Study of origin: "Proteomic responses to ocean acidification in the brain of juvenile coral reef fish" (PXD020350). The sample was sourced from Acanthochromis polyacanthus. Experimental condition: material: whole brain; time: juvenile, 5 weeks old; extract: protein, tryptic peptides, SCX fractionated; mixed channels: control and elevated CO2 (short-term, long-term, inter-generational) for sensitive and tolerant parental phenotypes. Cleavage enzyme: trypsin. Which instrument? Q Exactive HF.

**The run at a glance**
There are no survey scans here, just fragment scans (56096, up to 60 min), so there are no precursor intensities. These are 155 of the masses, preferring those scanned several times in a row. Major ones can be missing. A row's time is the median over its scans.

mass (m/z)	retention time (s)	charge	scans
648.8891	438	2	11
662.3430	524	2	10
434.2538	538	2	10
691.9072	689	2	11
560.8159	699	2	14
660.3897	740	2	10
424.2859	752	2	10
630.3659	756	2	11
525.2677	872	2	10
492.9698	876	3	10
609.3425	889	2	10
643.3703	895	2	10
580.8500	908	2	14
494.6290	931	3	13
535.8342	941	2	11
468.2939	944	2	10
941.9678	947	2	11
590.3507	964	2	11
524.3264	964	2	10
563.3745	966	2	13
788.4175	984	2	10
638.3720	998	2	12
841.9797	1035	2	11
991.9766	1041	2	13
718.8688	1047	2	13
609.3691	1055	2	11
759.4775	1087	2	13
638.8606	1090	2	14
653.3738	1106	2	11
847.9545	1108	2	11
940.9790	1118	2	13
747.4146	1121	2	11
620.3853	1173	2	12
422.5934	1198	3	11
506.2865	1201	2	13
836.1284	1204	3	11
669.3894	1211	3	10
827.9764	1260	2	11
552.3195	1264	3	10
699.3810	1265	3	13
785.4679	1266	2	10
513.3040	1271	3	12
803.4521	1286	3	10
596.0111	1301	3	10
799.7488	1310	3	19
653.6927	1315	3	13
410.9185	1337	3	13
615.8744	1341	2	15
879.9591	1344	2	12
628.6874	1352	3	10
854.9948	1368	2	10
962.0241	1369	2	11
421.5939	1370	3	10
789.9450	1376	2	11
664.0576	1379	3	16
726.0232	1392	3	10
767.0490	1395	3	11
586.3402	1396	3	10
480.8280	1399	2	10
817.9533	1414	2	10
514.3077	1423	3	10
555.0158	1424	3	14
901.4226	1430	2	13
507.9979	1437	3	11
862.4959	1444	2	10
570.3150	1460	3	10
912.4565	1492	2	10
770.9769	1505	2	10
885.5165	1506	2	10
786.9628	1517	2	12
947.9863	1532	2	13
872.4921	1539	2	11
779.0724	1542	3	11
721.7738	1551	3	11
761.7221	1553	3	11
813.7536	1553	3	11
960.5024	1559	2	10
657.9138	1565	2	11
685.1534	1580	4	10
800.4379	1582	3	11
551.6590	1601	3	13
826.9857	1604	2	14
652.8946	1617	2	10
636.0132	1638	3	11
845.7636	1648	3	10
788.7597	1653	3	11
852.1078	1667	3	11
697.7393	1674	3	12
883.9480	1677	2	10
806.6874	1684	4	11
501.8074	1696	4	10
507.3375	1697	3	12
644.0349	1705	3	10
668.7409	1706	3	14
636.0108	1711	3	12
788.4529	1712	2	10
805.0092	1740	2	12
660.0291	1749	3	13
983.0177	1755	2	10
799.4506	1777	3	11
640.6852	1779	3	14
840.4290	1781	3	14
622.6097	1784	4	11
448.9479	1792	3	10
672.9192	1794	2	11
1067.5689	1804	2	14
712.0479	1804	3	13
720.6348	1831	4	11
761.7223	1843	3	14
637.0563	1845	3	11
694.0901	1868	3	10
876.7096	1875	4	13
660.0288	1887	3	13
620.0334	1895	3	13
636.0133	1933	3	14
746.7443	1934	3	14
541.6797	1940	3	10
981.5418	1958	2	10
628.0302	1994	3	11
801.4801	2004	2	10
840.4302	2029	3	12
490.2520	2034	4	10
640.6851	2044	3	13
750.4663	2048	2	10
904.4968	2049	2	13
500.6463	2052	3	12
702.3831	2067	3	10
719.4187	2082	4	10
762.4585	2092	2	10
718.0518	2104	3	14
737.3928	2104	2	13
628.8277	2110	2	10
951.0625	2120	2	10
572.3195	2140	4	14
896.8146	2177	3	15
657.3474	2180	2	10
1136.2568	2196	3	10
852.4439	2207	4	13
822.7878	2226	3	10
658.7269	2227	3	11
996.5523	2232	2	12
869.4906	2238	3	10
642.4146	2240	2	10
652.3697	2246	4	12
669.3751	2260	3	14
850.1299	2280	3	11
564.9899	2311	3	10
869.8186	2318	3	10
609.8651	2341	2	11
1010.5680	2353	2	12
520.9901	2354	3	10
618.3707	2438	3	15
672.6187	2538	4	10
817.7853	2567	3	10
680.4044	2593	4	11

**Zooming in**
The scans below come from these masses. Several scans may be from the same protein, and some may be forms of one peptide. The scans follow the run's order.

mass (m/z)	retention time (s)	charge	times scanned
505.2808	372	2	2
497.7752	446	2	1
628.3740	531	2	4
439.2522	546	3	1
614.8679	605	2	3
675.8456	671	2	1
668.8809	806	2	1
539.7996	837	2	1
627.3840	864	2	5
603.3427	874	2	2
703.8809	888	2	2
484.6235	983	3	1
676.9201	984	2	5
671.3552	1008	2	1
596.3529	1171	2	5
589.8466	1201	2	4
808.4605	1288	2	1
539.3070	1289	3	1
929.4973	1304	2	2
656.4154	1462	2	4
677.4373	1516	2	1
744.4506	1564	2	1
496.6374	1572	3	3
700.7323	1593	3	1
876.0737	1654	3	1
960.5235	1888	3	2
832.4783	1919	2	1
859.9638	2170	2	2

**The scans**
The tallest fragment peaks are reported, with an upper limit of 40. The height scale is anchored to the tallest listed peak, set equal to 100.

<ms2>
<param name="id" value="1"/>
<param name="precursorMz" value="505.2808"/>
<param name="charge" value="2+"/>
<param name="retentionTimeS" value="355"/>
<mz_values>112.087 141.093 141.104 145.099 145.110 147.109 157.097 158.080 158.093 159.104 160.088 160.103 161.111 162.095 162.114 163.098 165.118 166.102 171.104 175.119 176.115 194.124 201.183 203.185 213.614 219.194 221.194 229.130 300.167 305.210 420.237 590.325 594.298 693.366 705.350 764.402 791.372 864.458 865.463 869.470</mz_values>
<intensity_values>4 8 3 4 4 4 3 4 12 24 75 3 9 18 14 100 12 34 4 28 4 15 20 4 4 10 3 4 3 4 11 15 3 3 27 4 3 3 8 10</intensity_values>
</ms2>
Leading candidate: (+304.21)-DSSVAAR
Certainty: 99%
Other candidates: none close
Assignments: 175.119 is y1, 590.325 is y6, 158.093 is y1-NH3, 420.237 is b1, 764.402 is b5, 112.087 is imm. R-NH3, 305.210 is cleaved tag, 229.130 is y2-NH3, 693.366 is b4, 300.167 is y3-NH3, 594.298 is b3

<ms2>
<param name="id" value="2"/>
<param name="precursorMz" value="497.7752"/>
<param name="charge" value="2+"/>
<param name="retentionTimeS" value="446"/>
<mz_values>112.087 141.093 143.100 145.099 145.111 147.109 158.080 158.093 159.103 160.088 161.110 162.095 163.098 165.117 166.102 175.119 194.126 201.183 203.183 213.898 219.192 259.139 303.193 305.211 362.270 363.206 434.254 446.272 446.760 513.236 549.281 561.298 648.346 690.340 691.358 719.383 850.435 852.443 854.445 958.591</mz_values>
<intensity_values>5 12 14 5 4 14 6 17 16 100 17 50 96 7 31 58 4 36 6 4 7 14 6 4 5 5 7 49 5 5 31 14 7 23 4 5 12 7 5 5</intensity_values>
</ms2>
Leading candidate: none found

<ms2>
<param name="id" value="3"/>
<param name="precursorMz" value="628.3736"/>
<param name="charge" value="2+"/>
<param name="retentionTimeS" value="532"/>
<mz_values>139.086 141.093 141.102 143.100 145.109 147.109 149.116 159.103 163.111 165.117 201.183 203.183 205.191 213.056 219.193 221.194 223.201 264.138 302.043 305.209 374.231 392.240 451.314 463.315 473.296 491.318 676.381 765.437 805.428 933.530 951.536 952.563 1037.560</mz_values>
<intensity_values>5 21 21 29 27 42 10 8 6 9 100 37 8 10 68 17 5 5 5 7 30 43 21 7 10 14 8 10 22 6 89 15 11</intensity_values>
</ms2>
Leading candidate: no peptide assigned

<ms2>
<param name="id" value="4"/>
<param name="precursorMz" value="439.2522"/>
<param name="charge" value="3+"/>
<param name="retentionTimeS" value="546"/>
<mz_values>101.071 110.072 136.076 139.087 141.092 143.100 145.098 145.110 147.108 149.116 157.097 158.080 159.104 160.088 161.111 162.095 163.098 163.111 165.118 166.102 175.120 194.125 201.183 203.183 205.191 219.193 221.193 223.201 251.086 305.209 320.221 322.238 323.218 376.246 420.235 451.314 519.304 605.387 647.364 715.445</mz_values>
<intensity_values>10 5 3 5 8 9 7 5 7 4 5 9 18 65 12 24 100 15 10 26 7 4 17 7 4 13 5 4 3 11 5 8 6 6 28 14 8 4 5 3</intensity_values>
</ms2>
Leading candidate: not identified

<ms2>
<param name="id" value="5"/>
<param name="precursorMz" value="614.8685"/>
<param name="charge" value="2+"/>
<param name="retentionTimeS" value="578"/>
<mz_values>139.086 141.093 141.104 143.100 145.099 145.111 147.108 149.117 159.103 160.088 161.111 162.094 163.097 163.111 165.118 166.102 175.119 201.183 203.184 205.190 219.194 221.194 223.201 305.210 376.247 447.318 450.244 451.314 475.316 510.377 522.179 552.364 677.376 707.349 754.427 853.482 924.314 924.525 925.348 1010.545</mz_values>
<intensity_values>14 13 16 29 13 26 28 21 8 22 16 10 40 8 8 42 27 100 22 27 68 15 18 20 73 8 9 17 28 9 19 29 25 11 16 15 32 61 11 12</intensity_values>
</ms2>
Leading candidate: not identified

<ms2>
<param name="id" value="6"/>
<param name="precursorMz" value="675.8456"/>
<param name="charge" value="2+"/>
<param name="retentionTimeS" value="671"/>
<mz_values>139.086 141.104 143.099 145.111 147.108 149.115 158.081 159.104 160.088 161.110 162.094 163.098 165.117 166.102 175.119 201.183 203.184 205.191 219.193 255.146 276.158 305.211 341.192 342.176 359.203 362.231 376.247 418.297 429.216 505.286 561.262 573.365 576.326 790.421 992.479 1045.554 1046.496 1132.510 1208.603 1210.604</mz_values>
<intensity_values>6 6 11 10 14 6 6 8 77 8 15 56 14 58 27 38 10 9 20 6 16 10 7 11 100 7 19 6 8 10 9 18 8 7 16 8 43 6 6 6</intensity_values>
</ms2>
Leading candidate: (+304.21)-AEAVDSDPSR
Certainty: 99%
Other candidates: none close
Assignments: 359.203 is y3, 175.119 is y1, 376.247 is b1, 992.479 is b7, 342.176 is y3-NH3, 505.286 is b2, 305.211 is cleaved tag, 561.262 is y5, 576.326 is b3, 790.421 is b5, 341.192 is y3-H2O

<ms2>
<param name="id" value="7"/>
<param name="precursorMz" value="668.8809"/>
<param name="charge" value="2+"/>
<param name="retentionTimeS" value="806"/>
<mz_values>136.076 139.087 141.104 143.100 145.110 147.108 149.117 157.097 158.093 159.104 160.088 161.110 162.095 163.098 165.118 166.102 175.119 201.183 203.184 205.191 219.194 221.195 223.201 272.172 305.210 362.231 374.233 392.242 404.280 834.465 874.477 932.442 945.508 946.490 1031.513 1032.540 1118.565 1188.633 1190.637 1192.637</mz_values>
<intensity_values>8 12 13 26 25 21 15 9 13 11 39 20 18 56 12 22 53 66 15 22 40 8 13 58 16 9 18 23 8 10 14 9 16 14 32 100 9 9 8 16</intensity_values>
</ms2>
Leading candidate: (+304.21)-SASGVQLGTGR
Certainty: 90%
Other candidates: none close
Assignments: 175.119 is y1, 392.242 is b1, 305.210 is cleaved tag, 945.508 is y10, 874.477 is y9, 158.093 is y1-NH3, 834.465 is b6

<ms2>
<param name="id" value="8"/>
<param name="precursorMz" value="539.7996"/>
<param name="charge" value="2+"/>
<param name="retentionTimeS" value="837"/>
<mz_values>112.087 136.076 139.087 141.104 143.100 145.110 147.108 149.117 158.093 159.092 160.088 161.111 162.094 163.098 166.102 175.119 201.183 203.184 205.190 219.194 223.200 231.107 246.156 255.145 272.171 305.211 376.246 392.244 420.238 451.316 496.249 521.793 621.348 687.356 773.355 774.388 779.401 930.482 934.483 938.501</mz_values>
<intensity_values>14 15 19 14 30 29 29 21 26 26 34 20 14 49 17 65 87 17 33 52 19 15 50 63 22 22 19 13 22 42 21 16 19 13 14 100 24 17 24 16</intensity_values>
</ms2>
Leading candidate: (+304.21)-SATGWPR
Certainty: 99%
Other candidates: none close
Assignments: 175.119 is y1, 255.145 is y2-NH3, 159.092 is imm. W, 158.093 is y1-NH3, 272.171 is y2, 305.211 is cleaved tag, 621.348 is b4, 112.087 is imm. R-NH3, 687.356 is y6, 392.244 is b1

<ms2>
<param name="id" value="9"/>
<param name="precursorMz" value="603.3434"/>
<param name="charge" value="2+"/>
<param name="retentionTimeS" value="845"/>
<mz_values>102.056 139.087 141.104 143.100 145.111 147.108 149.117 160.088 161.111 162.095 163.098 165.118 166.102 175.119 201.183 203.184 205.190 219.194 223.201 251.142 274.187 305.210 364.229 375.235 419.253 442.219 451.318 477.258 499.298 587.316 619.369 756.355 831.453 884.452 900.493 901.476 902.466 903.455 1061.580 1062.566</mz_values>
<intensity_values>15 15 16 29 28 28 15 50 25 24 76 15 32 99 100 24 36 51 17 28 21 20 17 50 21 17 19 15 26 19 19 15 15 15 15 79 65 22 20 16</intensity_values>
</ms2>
Leading candidate: (+304.21)-NSLPDTVR
Certainty: 99%
Other candidates: none close
Assignments: 175.119 is y1, 375.235 is y3, 419.253 is b1, 274.187 is y2, 305.210 is cleaved tag, 619.369 is b3, 587.316 is y5, 831.453 is b5

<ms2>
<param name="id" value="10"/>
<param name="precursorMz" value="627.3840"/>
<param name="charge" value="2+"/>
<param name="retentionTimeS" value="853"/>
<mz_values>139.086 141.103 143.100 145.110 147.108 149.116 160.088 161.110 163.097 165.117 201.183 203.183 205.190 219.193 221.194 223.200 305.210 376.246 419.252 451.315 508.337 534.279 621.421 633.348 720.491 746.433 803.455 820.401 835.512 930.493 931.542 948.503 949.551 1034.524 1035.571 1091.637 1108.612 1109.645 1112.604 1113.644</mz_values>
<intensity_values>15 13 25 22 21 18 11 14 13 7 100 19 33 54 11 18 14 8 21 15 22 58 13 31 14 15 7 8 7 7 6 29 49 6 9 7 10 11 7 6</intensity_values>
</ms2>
Leading candidate: (+304.21)-GGDVAVK(+304.21)
Certainty: 90%
Other candidates: none close
Assignments: 534.279 is b3, 633.348 is b4, 419.252 is b2, 451.315 is y1, 305.210 is cleaved tag, 720.491 is y4, 621.421 is y3, 835.512 is y5, 803.455 is b6

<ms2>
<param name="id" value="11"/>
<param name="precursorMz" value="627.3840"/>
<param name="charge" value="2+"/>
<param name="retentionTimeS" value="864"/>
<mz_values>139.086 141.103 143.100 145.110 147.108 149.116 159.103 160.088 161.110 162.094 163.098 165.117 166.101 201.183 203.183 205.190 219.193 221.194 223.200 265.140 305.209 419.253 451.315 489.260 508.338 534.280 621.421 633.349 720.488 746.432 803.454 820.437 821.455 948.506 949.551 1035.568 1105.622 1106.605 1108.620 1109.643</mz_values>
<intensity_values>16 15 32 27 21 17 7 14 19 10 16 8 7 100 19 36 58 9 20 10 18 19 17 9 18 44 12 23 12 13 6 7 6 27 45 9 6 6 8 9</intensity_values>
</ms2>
Same precursor as scan 10 and at about the same time. Recurring here: that scan's b2, b3, b4, b6, y1, y3 and y4.
Leading candidate: (+304.21)-GGDVAVK(+304.21)
Certainty: 95%
Other candidates: none close
Assignments: 534.280 is b3, 633.349 is b4, 419.253 is b2, 305.209 is cleaved tag, 451.315 is y1, 621.421 is y3, 720.488 is y4, 803.454 is b6

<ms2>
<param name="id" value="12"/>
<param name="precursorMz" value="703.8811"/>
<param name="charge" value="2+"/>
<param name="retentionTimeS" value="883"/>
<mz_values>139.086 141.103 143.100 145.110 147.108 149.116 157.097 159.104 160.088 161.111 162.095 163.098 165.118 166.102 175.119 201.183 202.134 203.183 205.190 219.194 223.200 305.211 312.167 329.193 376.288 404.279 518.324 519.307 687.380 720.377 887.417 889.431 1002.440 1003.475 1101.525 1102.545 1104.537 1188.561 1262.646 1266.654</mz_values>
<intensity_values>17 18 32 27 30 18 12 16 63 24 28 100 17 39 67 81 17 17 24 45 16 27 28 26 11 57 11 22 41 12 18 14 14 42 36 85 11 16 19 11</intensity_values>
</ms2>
Leading candidate: (+304.21)-VNSDSASLPGR
Certainty: 99%
Other candidates: none close
Assignments: 175.119 is y1, 404.279 is b1, 1003.475 is y10, 687.380 is y7, 312.167 is y3-NH3, 305.211 is cleaved tag, 329.193 is y3, 889.431 is y9, 720.377 is b4, 376.288 is a1, 518.324 is b2

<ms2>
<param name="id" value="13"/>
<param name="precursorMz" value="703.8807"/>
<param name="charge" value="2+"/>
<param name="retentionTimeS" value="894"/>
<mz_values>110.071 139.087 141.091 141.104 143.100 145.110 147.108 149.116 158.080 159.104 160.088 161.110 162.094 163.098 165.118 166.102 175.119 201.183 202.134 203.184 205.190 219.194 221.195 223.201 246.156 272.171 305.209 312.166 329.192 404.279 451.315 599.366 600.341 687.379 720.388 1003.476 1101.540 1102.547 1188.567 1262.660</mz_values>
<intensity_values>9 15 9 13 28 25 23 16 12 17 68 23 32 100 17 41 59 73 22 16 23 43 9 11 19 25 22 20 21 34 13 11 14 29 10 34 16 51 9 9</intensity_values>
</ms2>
Same precursor as scan 12 and at about the same time. Recurring here: that scan's b1, b4, y1, y3, y7 and y10.
Leading candidate: (+304.21)-VNSDSASLPGR
Certainty: 99%
Other candidates: none close
Assignments: 175.119 is y1, 404.279 is b1, 1003.476 is y10, 687.379 is y7, 305.209 is cleaved tag, 329.192 is y3, 312.166 is y3-NH3, 600.341 is y6, 720.388 is b4

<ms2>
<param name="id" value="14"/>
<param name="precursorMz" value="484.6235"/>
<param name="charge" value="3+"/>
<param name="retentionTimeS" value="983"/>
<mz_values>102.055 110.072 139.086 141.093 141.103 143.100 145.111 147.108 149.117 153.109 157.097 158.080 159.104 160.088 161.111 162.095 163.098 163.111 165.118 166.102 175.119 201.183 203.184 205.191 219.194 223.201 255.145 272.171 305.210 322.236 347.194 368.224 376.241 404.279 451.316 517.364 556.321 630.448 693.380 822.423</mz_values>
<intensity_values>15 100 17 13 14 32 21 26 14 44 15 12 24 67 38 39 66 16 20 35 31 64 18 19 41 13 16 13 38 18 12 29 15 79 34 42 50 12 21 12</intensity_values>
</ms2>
Leading candidate: (+304.21)-VLIEHGVQPR
Certainty: 99%
Other candidates: none close
Assignments: 110.072 is imm. H, 404.279 is b1, 556.321 is y5, 517.364 is b2, 305.210 is cleaved tag, 175.119 is y1, 693.380 is y6, 255.145 is y2-NH3, 102.055 is imm. E, 272.171 is y2, 347.194 is y6(2+), 630.448 is b3, 822.423 is y7

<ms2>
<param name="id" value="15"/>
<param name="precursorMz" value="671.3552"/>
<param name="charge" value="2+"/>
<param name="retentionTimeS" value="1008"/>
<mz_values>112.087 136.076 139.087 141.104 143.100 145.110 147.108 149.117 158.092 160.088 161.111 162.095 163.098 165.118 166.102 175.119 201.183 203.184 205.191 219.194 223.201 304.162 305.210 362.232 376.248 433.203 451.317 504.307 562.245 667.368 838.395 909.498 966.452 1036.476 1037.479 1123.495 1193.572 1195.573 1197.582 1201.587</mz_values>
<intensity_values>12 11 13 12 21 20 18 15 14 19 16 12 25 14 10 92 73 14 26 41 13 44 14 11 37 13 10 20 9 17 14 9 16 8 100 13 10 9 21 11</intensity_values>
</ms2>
Leading candidate: (+304.21)-AQYIEEER
Certainty: 90%
Other candidates: none close
Assignments: 175.119 is y1, 304.162 is y2, 376.248 is b1, 504.307 is b2, 667.368 is b3, 966.452 is y7, 158.092 is y1-NH3, 305.210 is cleaved tag, 838.395 is y6, 433.203 is y3, 112.087 is imm. R-NH3, 136.076 is imm. Y, 909.498 is b5, 562.245 is y4

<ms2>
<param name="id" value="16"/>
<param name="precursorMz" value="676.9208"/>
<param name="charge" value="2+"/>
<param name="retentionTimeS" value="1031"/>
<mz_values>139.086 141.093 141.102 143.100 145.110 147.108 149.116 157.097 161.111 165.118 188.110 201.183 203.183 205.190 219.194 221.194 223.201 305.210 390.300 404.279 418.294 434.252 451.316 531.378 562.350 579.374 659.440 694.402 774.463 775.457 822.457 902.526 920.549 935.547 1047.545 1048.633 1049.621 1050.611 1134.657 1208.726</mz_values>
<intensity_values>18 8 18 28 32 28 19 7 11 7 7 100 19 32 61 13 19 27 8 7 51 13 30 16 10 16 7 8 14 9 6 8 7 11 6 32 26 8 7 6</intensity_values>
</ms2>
Leading candidate: (+304.21)-IIQEGGK(+304.21)
Certainty: 30%
Other candidates: none close
Assignments: 418.294 is b1, 451.316 is y1, 305.210 is cleaved tag, 531.378 is b2, 935.547 is y6, 902.526 is b6, 390.300 is a1, 694.402 is y4, 659.440 is b3, 822.457 is y5

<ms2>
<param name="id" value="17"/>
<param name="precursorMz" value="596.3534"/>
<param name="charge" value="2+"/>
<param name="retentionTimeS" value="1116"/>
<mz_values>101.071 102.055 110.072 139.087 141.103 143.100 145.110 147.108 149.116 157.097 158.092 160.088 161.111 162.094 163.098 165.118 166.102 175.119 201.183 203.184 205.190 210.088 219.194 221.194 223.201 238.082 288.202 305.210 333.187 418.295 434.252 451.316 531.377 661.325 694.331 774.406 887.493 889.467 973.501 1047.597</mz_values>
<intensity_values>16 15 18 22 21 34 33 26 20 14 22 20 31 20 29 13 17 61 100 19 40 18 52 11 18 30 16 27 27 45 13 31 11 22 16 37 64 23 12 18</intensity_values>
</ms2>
Leading candidate: (+304.21)-LLQAETGR
Certainty: 99%
Other candidates: none close
Assignments: 175.119 is y1, 418.295 is b1, 774.406 is y7, 333.187 is y3, 305.210 is cleaved tag, 661.325 is y6, 158.092 is y1-NH3, 101.071 is imm. Q, 102.055 is imm. E, 531.377 is b2

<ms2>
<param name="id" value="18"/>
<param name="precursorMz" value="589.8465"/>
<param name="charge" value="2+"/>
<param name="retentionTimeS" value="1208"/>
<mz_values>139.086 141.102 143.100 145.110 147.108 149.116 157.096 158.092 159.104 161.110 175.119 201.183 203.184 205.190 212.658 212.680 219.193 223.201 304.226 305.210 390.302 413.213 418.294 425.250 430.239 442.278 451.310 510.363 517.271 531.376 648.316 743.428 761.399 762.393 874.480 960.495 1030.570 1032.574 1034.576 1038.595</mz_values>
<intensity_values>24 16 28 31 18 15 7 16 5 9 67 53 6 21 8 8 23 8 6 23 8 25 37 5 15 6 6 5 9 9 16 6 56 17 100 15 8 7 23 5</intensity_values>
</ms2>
Leading candidate: (+304.21)-ILMSPSAR
Certainty: 85%
Other candidates: none close
Assignments: 175.119 is y1, 761.399 is y7, 418.294 is b1, 413.213 is y4-NH3, 305.210 is cleaved tag, 158.092 is y1-NH3, 648.316 is y6, 430.239 is y4, 517.271 is y5, 531.376 is b2, 390.302 is a1

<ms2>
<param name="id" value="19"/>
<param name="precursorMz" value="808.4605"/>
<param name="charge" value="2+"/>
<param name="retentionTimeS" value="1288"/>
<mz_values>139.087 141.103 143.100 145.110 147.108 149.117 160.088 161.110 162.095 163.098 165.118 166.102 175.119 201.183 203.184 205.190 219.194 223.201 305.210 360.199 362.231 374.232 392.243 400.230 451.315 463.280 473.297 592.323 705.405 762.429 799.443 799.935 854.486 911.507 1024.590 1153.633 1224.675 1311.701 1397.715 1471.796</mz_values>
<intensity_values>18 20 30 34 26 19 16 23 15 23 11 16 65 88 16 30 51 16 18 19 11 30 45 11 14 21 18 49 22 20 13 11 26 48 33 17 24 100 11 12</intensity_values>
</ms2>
Leading candidate: (+304.21)-SAELGPGQLVGQR
Certainty: 99%
Other candidates: none close
Assignments: 175.119 is y1, 592.323 is b3, 911.507 is y9, 392.243 is b1, 1024.590 is y10, 854.486 is y8, 1224.675 is y12, 705.405 is b4, 463.280 is b2, 762.429 is b5, 360.199 is y3, 305.210 is cleaved tag, 1153.633 is y11

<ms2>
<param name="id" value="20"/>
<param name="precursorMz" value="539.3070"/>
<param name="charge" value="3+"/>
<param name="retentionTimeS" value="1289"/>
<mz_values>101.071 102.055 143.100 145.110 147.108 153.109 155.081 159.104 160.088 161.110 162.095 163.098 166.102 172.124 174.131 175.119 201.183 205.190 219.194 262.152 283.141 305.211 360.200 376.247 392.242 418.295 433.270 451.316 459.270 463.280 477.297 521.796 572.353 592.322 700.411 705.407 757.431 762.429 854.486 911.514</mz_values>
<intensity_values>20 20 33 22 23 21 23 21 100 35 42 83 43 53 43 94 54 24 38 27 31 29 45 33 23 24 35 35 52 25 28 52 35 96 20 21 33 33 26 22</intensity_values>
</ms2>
Same neutral mass as scan 19, in a different charge state and at about the same time. Recurring here: scan 19's b2, b3, b4, b5, y1, y3, y8 and y9.
Leading candidate: (+304.21)-SAELGPGQLVGQR
Certainty: 99%
Other candidates: none close
Assignments: 592.322 is b3, 175.119 is y1, 459.270 is y4, 360.200 is y3, 572.353 is y5, 757.431 is y7, 762.429 is b5, 283.141 is PGQ internal, 305.211 is cleaved tag, 854.486 is y8, 463.280 is b2, 392.242 is b1, 911.514 is y9, 705.407 is b4, 700.411 is y6, 102.055 is imm. E, 101.071 is imm. Q

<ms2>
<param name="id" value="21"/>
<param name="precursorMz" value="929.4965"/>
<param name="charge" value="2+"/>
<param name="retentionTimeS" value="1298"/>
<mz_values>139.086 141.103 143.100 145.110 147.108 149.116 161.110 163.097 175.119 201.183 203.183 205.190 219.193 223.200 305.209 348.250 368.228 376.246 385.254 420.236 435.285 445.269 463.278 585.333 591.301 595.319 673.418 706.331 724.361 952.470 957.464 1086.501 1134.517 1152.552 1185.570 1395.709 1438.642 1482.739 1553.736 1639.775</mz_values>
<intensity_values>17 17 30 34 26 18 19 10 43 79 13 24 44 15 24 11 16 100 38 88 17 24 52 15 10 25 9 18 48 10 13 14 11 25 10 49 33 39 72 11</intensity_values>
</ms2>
Leading candidate: (+304.21)-ASPLVENEEAEPIR
Certainty: 99%
Other candidates: none close
Assignments: 376.246 is b1, 463.278 is b2, 1395.709 is y12, 175.119 is y1, 1482.739 is y13, 385.254 is y3, 305.209 is cleaved tag, 445.269 is b2-H2O, 435.285 is a2, 368.228 is y3-NH3, 585.333 is y5, 1086.501 is y9, 957.464 is y8, 348.250 is a1, 1185.570 is y10, 673.418 is b4

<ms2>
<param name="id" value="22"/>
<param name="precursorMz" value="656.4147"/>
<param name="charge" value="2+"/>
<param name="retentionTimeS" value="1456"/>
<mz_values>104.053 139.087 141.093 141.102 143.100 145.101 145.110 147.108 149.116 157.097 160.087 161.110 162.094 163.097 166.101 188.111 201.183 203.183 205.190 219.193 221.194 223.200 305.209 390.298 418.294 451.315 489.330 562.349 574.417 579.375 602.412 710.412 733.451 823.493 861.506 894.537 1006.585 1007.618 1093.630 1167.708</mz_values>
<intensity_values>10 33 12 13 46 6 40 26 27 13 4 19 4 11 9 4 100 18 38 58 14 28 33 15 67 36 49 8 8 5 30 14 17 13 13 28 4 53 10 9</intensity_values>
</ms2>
Leading candidate: unassigned

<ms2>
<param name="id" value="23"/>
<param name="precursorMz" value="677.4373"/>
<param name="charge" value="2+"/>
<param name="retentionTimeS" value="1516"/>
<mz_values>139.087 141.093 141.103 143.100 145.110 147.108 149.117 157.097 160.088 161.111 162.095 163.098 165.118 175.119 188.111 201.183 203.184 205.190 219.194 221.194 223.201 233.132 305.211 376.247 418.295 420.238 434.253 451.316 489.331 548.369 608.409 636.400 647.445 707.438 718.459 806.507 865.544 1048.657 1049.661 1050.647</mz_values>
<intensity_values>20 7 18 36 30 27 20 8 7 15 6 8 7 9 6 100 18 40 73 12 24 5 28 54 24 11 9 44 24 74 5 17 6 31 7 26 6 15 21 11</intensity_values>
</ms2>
Leading candidate: (+304.21)-ALFAVPK(+304.21)
Certainty: 99%
Other candidates: none close
Assignments: 548.369 is y2, 376.247 is b1, 451.316 is y1, 707.438 is b4, 305.211 is cleaved tag, 806.507 is b5, 489.331 is b2, 636.400 is b3, 865.544 is y5, 647.445 is y3, 608.409 is a3

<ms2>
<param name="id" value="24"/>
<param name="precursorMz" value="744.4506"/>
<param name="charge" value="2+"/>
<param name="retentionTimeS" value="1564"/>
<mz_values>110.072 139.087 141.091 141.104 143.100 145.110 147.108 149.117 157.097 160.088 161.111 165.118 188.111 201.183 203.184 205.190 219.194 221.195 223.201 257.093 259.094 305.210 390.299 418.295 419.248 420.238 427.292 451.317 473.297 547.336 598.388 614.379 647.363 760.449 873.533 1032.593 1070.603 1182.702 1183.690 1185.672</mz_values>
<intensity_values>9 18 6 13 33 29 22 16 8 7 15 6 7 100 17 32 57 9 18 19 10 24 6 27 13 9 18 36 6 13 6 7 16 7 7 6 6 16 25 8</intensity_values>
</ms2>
Leading candidate: (+304.21)-IELETFK(+304.21)
Certainty: 90%
Other candidates: none close
Assignments: 451.317 is y1, 418.295 is b1, 305.210 is cleaved tag, 547.336 is b2, 1070.603 is y6, 390.299 is a1, 598.388 is y2

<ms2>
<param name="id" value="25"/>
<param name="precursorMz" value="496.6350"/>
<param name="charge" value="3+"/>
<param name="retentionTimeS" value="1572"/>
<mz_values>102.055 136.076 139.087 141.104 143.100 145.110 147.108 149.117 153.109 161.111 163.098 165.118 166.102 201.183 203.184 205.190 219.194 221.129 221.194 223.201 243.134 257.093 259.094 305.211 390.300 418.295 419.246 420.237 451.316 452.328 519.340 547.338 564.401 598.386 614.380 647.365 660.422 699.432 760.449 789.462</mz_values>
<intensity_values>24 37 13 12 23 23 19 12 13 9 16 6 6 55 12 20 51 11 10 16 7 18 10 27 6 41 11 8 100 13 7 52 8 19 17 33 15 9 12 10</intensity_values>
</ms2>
The same neutral mass as scan 24, at another charge and at about the same time. The peaks in common include that scan's b1, b2, y1 and y2.
Leading candidate: (+304.21)-IELETFK(+304.21)
Certainty: 99%
Other candidates: none close
Assignments: 451.316 is y1, 547.338 is b2, 418.295 is b1, 305.211 is cleaved tag, 102.055 is imm. E, 598.386 is y2, 660.422 is b3, 789.462 is b4, 699.432 is y3, 519.340 is a2, 390.300 is a1

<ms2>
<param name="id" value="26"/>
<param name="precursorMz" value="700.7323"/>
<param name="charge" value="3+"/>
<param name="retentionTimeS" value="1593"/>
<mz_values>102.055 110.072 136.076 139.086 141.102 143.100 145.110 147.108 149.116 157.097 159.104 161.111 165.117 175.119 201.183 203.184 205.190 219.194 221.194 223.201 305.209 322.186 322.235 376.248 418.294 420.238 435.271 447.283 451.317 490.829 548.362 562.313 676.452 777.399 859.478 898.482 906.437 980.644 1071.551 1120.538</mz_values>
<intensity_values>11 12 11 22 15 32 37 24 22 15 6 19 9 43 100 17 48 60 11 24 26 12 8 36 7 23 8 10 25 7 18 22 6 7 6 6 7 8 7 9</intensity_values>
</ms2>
Leading candidate: (+304.21)-AADTNEVDK(+304.21)LIFR
Certainty: 99%
Other candidates: none close
Assignments: 175.119 is y1, 376.248 is b1, 305.209 is cleaved tag, 562.313 is b3, 548.362 is y4, 322.186 is y2, 102.055 is imm. E, 447.283 is b2, 1120.538 is b8, 435.271 is y3, 980.644 is y5, 906.437 is b6, 490.829 is y5(2+), 777.399 is b5

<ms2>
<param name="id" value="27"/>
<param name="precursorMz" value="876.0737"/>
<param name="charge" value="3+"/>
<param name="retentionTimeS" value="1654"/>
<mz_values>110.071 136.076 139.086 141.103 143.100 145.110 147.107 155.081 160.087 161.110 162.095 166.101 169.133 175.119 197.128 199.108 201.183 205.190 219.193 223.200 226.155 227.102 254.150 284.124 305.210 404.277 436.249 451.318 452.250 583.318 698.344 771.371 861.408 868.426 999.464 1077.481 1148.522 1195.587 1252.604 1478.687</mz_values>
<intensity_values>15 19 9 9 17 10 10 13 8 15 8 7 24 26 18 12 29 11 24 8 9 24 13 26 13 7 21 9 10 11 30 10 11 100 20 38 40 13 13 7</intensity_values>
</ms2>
Leading candidate: (+304.21)-MFDYTDAPEGPVMPGSHSVER
Certainty: 99%
Other candidates: none close
Assignments: 868.426 is y8, 1148.522 is b7, 1077.481 is b6, 698.344 is b3, 175.119 is y1, 284.124 is DAP internal, 227.102 is PE internal, 169.133 is PV-CO internal, 436.249 is b1, 999.464 is y9, 136.076 is imm. Y, 197.128 is PV internal, 110.071 is imm. H, 1195.587 is y11, 305.210 is cleaved tag, 1252.604 is y12, 155.081 is GP internal, 254.150 is GPV internal, 199.108 is PE-CO internal, 861.408 is b4, 583.318 is b2, 771.371 is y7, 1478.687 is y14

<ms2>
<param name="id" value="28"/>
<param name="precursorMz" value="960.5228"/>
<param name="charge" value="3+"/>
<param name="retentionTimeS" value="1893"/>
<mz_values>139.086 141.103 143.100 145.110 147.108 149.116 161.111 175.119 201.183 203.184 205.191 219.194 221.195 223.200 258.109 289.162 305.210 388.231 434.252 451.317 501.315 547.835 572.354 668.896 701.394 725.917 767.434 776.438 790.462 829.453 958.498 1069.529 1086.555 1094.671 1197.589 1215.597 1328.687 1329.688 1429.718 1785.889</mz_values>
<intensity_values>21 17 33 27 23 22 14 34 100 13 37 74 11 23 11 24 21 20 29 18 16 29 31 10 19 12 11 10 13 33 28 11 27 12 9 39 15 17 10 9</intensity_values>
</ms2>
Leading candidate: (+304.21)-EK(+304.21)IDLENTLEQEQEALVNR
Certainty: 99%
Other candidates: none close
Assignments: 1215.597 is y10, 175.119 is y1, 829.453 is y7, 572.354 is y5, 547.835 is b4(2+), 434.252 is b1, 958.498 is y8, 1086.555 is y9, 289.162 is y2, 388.231 is y3, 701.394 is y6, 1329.688 is y11 13C, 501.315 is y4, 1328.687 is y11, 725.917 is b7(2+), 1094.671 is b4, 1069.529 is y9-NH3, 767.434 is b8-H2O(2+), 258.109 is EQ internal, 668.896 is b6(2+), 1429.718 is y12, 776.438 is b8(2+), 1785.889 is y15, 1197.589 is y10-H2O

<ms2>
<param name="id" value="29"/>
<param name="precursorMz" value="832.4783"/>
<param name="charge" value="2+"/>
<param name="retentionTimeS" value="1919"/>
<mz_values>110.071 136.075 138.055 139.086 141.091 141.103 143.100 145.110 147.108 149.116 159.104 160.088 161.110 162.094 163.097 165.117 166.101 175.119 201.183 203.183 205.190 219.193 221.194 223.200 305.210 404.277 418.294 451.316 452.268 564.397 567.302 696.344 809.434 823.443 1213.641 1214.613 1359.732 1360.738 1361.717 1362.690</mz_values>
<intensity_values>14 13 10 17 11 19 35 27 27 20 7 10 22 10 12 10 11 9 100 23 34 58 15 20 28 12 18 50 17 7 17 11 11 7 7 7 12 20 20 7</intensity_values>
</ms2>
Leading candidate: (+304.21)-FDELYQLK(+304.21)
Certainty: 90%
Other candidates: none close
Assignments: 451.316 is y1, 305.210 is cleaved tag, 567.302 is b2, 136.075 is imm. Y, 696.344 is b3, 809.434 is b4, 564.397 is y2, 1213.641 is b7

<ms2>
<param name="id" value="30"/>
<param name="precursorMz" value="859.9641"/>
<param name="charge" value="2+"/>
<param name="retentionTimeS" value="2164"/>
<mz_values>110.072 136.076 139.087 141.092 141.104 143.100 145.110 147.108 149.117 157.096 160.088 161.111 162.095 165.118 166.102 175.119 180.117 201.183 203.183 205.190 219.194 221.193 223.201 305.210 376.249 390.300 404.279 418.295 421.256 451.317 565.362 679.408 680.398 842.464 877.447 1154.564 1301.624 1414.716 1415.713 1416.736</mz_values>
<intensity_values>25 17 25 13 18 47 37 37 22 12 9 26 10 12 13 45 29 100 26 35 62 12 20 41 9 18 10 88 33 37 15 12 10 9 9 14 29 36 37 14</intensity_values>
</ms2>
Leading candidate: (+304.21)-LFNYVNQDVFR
Certainty: 99%
Other candidates: none close
Assignments: 418.295 is b1, 175.119 is y1, 305.210 is cleaved tag, 421.256 is y3, 1301.624 is y10, 390.300 is a1, 136.076 is imm. Y, 565.362 is b2, 1154.564 is y9, 679.408 is b3, 877.447 is y7, 842.464 is b4

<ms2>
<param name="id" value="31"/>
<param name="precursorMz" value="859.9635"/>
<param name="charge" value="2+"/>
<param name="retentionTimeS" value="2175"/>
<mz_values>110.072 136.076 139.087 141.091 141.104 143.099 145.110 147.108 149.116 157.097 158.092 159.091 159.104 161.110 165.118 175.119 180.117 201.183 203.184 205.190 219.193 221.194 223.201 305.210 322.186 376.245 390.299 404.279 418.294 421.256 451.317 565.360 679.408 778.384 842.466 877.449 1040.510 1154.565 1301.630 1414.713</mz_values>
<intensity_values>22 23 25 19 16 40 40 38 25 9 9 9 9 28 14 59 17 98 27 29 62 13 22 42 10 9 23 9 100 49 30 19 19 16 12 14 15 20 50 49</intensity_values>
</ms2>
Same precursor as scan 30 and at about the same time. Shared peaks include that scan's b2, b3, b4, y1, y3, y7, y9 and y10.
Leading candidate: (+304.21)-LFNYVNQDVFR
Certainty: 99%
Other candidates: none close
Assignments: 418.294 is b1, 175.119 is y1, 1301.630 is y10, 421.256 is y3, 305.210 is cleaved tag, 390.299 is a1, 136.076 is imm. Y, 1154.565 is y9, 565.360 is b2, 679.408 is b3, 778.384 is y6, 1040.510 is y8, 877.449 is y7, 842.466 is b4, 322.186 is y2, 158.092 is y1-NH3

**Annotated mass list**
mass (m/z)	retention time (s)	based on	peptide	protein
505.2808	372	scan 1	(+304.21)-DSSVAAR	Cleavage and polyadenylation specificity factor subunit 5 (A0A3Q1GSM6)
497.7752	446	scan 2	unknown	-
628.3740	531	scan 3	unknown	-
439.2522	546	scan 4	unknown	-
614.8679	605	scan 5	unknown	-
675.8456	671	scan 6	(+304.21)-AEAVDSDPSR	Rho GTPase activating protein 4 (A0A3Q1F586)
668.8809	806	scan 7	(+304.21)-SASGVQLGTGR	GIPC PDZ domain containing family, member 1 (A0A3Q1G3M7)
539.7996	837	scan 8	(+304.21)-SATGWPR	Cleavage and polyadenylation specificity factor subunit 5 (A0A3Q1GSM6)
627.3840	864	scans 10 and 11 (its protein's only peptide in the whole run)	(+304.21)-GGDVAVK(+304.21)	protein-serine/threonine phosphatase (A0A3Q1F8C9) (rests on one peptide)
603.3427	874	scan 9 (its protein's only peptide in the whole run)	(+304.21)-NSLPDTVR	EIF6 (rests on one peptide)
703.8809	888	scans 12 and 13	(+304.21)-VNSDSASLPGR	Rho GTPase activating protein 4 (A0A3Q1F586)
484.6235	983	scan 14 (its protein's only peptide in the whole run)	(+304.21)-VLIEHGVQPR	Uracil phosphoribosyltransferase homolog (A0A3Q1ELS5) (rests on one peptide)
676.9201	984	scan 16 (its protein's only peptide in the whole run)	(+304.21)-IIQEGGK(+304.21) (only a guess)	Periostin, osteoblast specific factor a (A0A3Q1ECM4), if the peptide is right (rests on one peptide)
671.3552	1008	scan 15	(+304.21)-AQYIEEER	Coiled-coil domain containing 6a (A0A3Q1G1L2)
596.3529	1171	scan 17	(+304.21)-LLQAETGR	Discs, large (Drosophila) homolog-associated protein 4a (A0A3Q1EUK4)
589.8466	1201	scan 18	(+304.21)-ILMSPSAR	inositol-polyphosphate 5-phosphatase (A0A3Q1G579)
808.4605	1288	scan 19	(+304.21)-SAELGPGQLVGQR	Rho GTPase activating protein 4 (A0A3Q1F586)
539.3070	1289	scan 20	(+304.21)-SAELGPGQLVGQR	Rho GTPase activating protein 4 (A0A3Q1F586)
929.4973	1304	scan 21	(+304.21)-ASPLVENEEAEPIR	GIPC PDZ domain containing family, member 1 (A0A3Q1G3M7)
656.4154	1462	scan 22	unknown	-
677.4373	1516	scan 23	(+304.21)-ALFAVPK(+304.21)	Cleavage and polyadenylation specificity factor subunit 5 (A0A3Q1GSM6)
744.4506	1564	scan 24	(+304.21)-IELETFK(+304.21)	Coiled-coil domain containing 6a (A0A3Q1G1L2)
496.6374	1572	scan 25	(+304.21)-IELETFK(+304.21)	Coiled-coil domain containing 6a (A0A3Q1G1L2)
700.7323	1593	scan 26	(+304.21)-AADTNEVDK(+304.21)LIFR	inositol-polyphosphate 5-phosphatase (A0A3Q1G579)
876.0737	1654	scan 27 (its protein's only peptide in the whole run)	(+304.21)-MFDYTDAPEGPVMPGSHSVER	Nuclear cap binding protein subunit 1 (A0A3Q1ERD3) (rests on one peptide)
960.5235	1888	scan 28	(+304.21)-EK(+304.21)IDLENTLEQEQEALVNR	Coiled-coil domain containing 6a (A0A3Q1G1L2)
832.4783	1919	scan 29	(+304.21)-FDELYQLK(+304.21)	Discs, large (Drosophila) homolog-associated protein 4a (A0A3Q1EUK4)
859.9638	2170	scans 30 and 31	(+304.21)-LFNYVNQDVFR	inositol-polyphosphate 5-phosphatase (A0A3Q1G579)

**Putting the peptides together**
- Scans 1, 8 and 23: 3 peptides of Cleavage and polyadenylation specificity factor subunit 5 (A0A3Q1GSM6). These scans cover residues 9-15, 59-65 and 185-191 of its 229 residues.
- Scans 6, 12, 13, 19 and 20: 3 peptides of Rho GTPase activating protein 4 (A0A3Q1F586). These scans cover residues 189-201, 456-465 and 791-801 of its 927 residues.
- Scans 7 and 21: 2 peptides of GIPC PDZ domain containing family, member 1 (A0A3Q1G3M7). These scans cover residues 11-24 and 234-244 of its 337 residues.
- Scans 15, 24, 25 and 28: 3 peptides of Coiled-coil domain containing 6a (A0A3Q1G1L2). These scans cover residues 151-157, 274-292 and 364-371 of its 553 residues.
- Scans 17 and 29: 2 peptides of Discs, large (Drosophila) homolog-associated protein 4a (A0A3Q1EUK4). These scans cover residues 112-119 and 201-208 of its 295 residues.
- Scans 18, 26, 30 and 31: 3 peptides of inositol-polyphosphate 5-phosphatase (A0A3Q1G579). These scans cover residues 258-270, 286-296 and 352-359 of its 415 residues.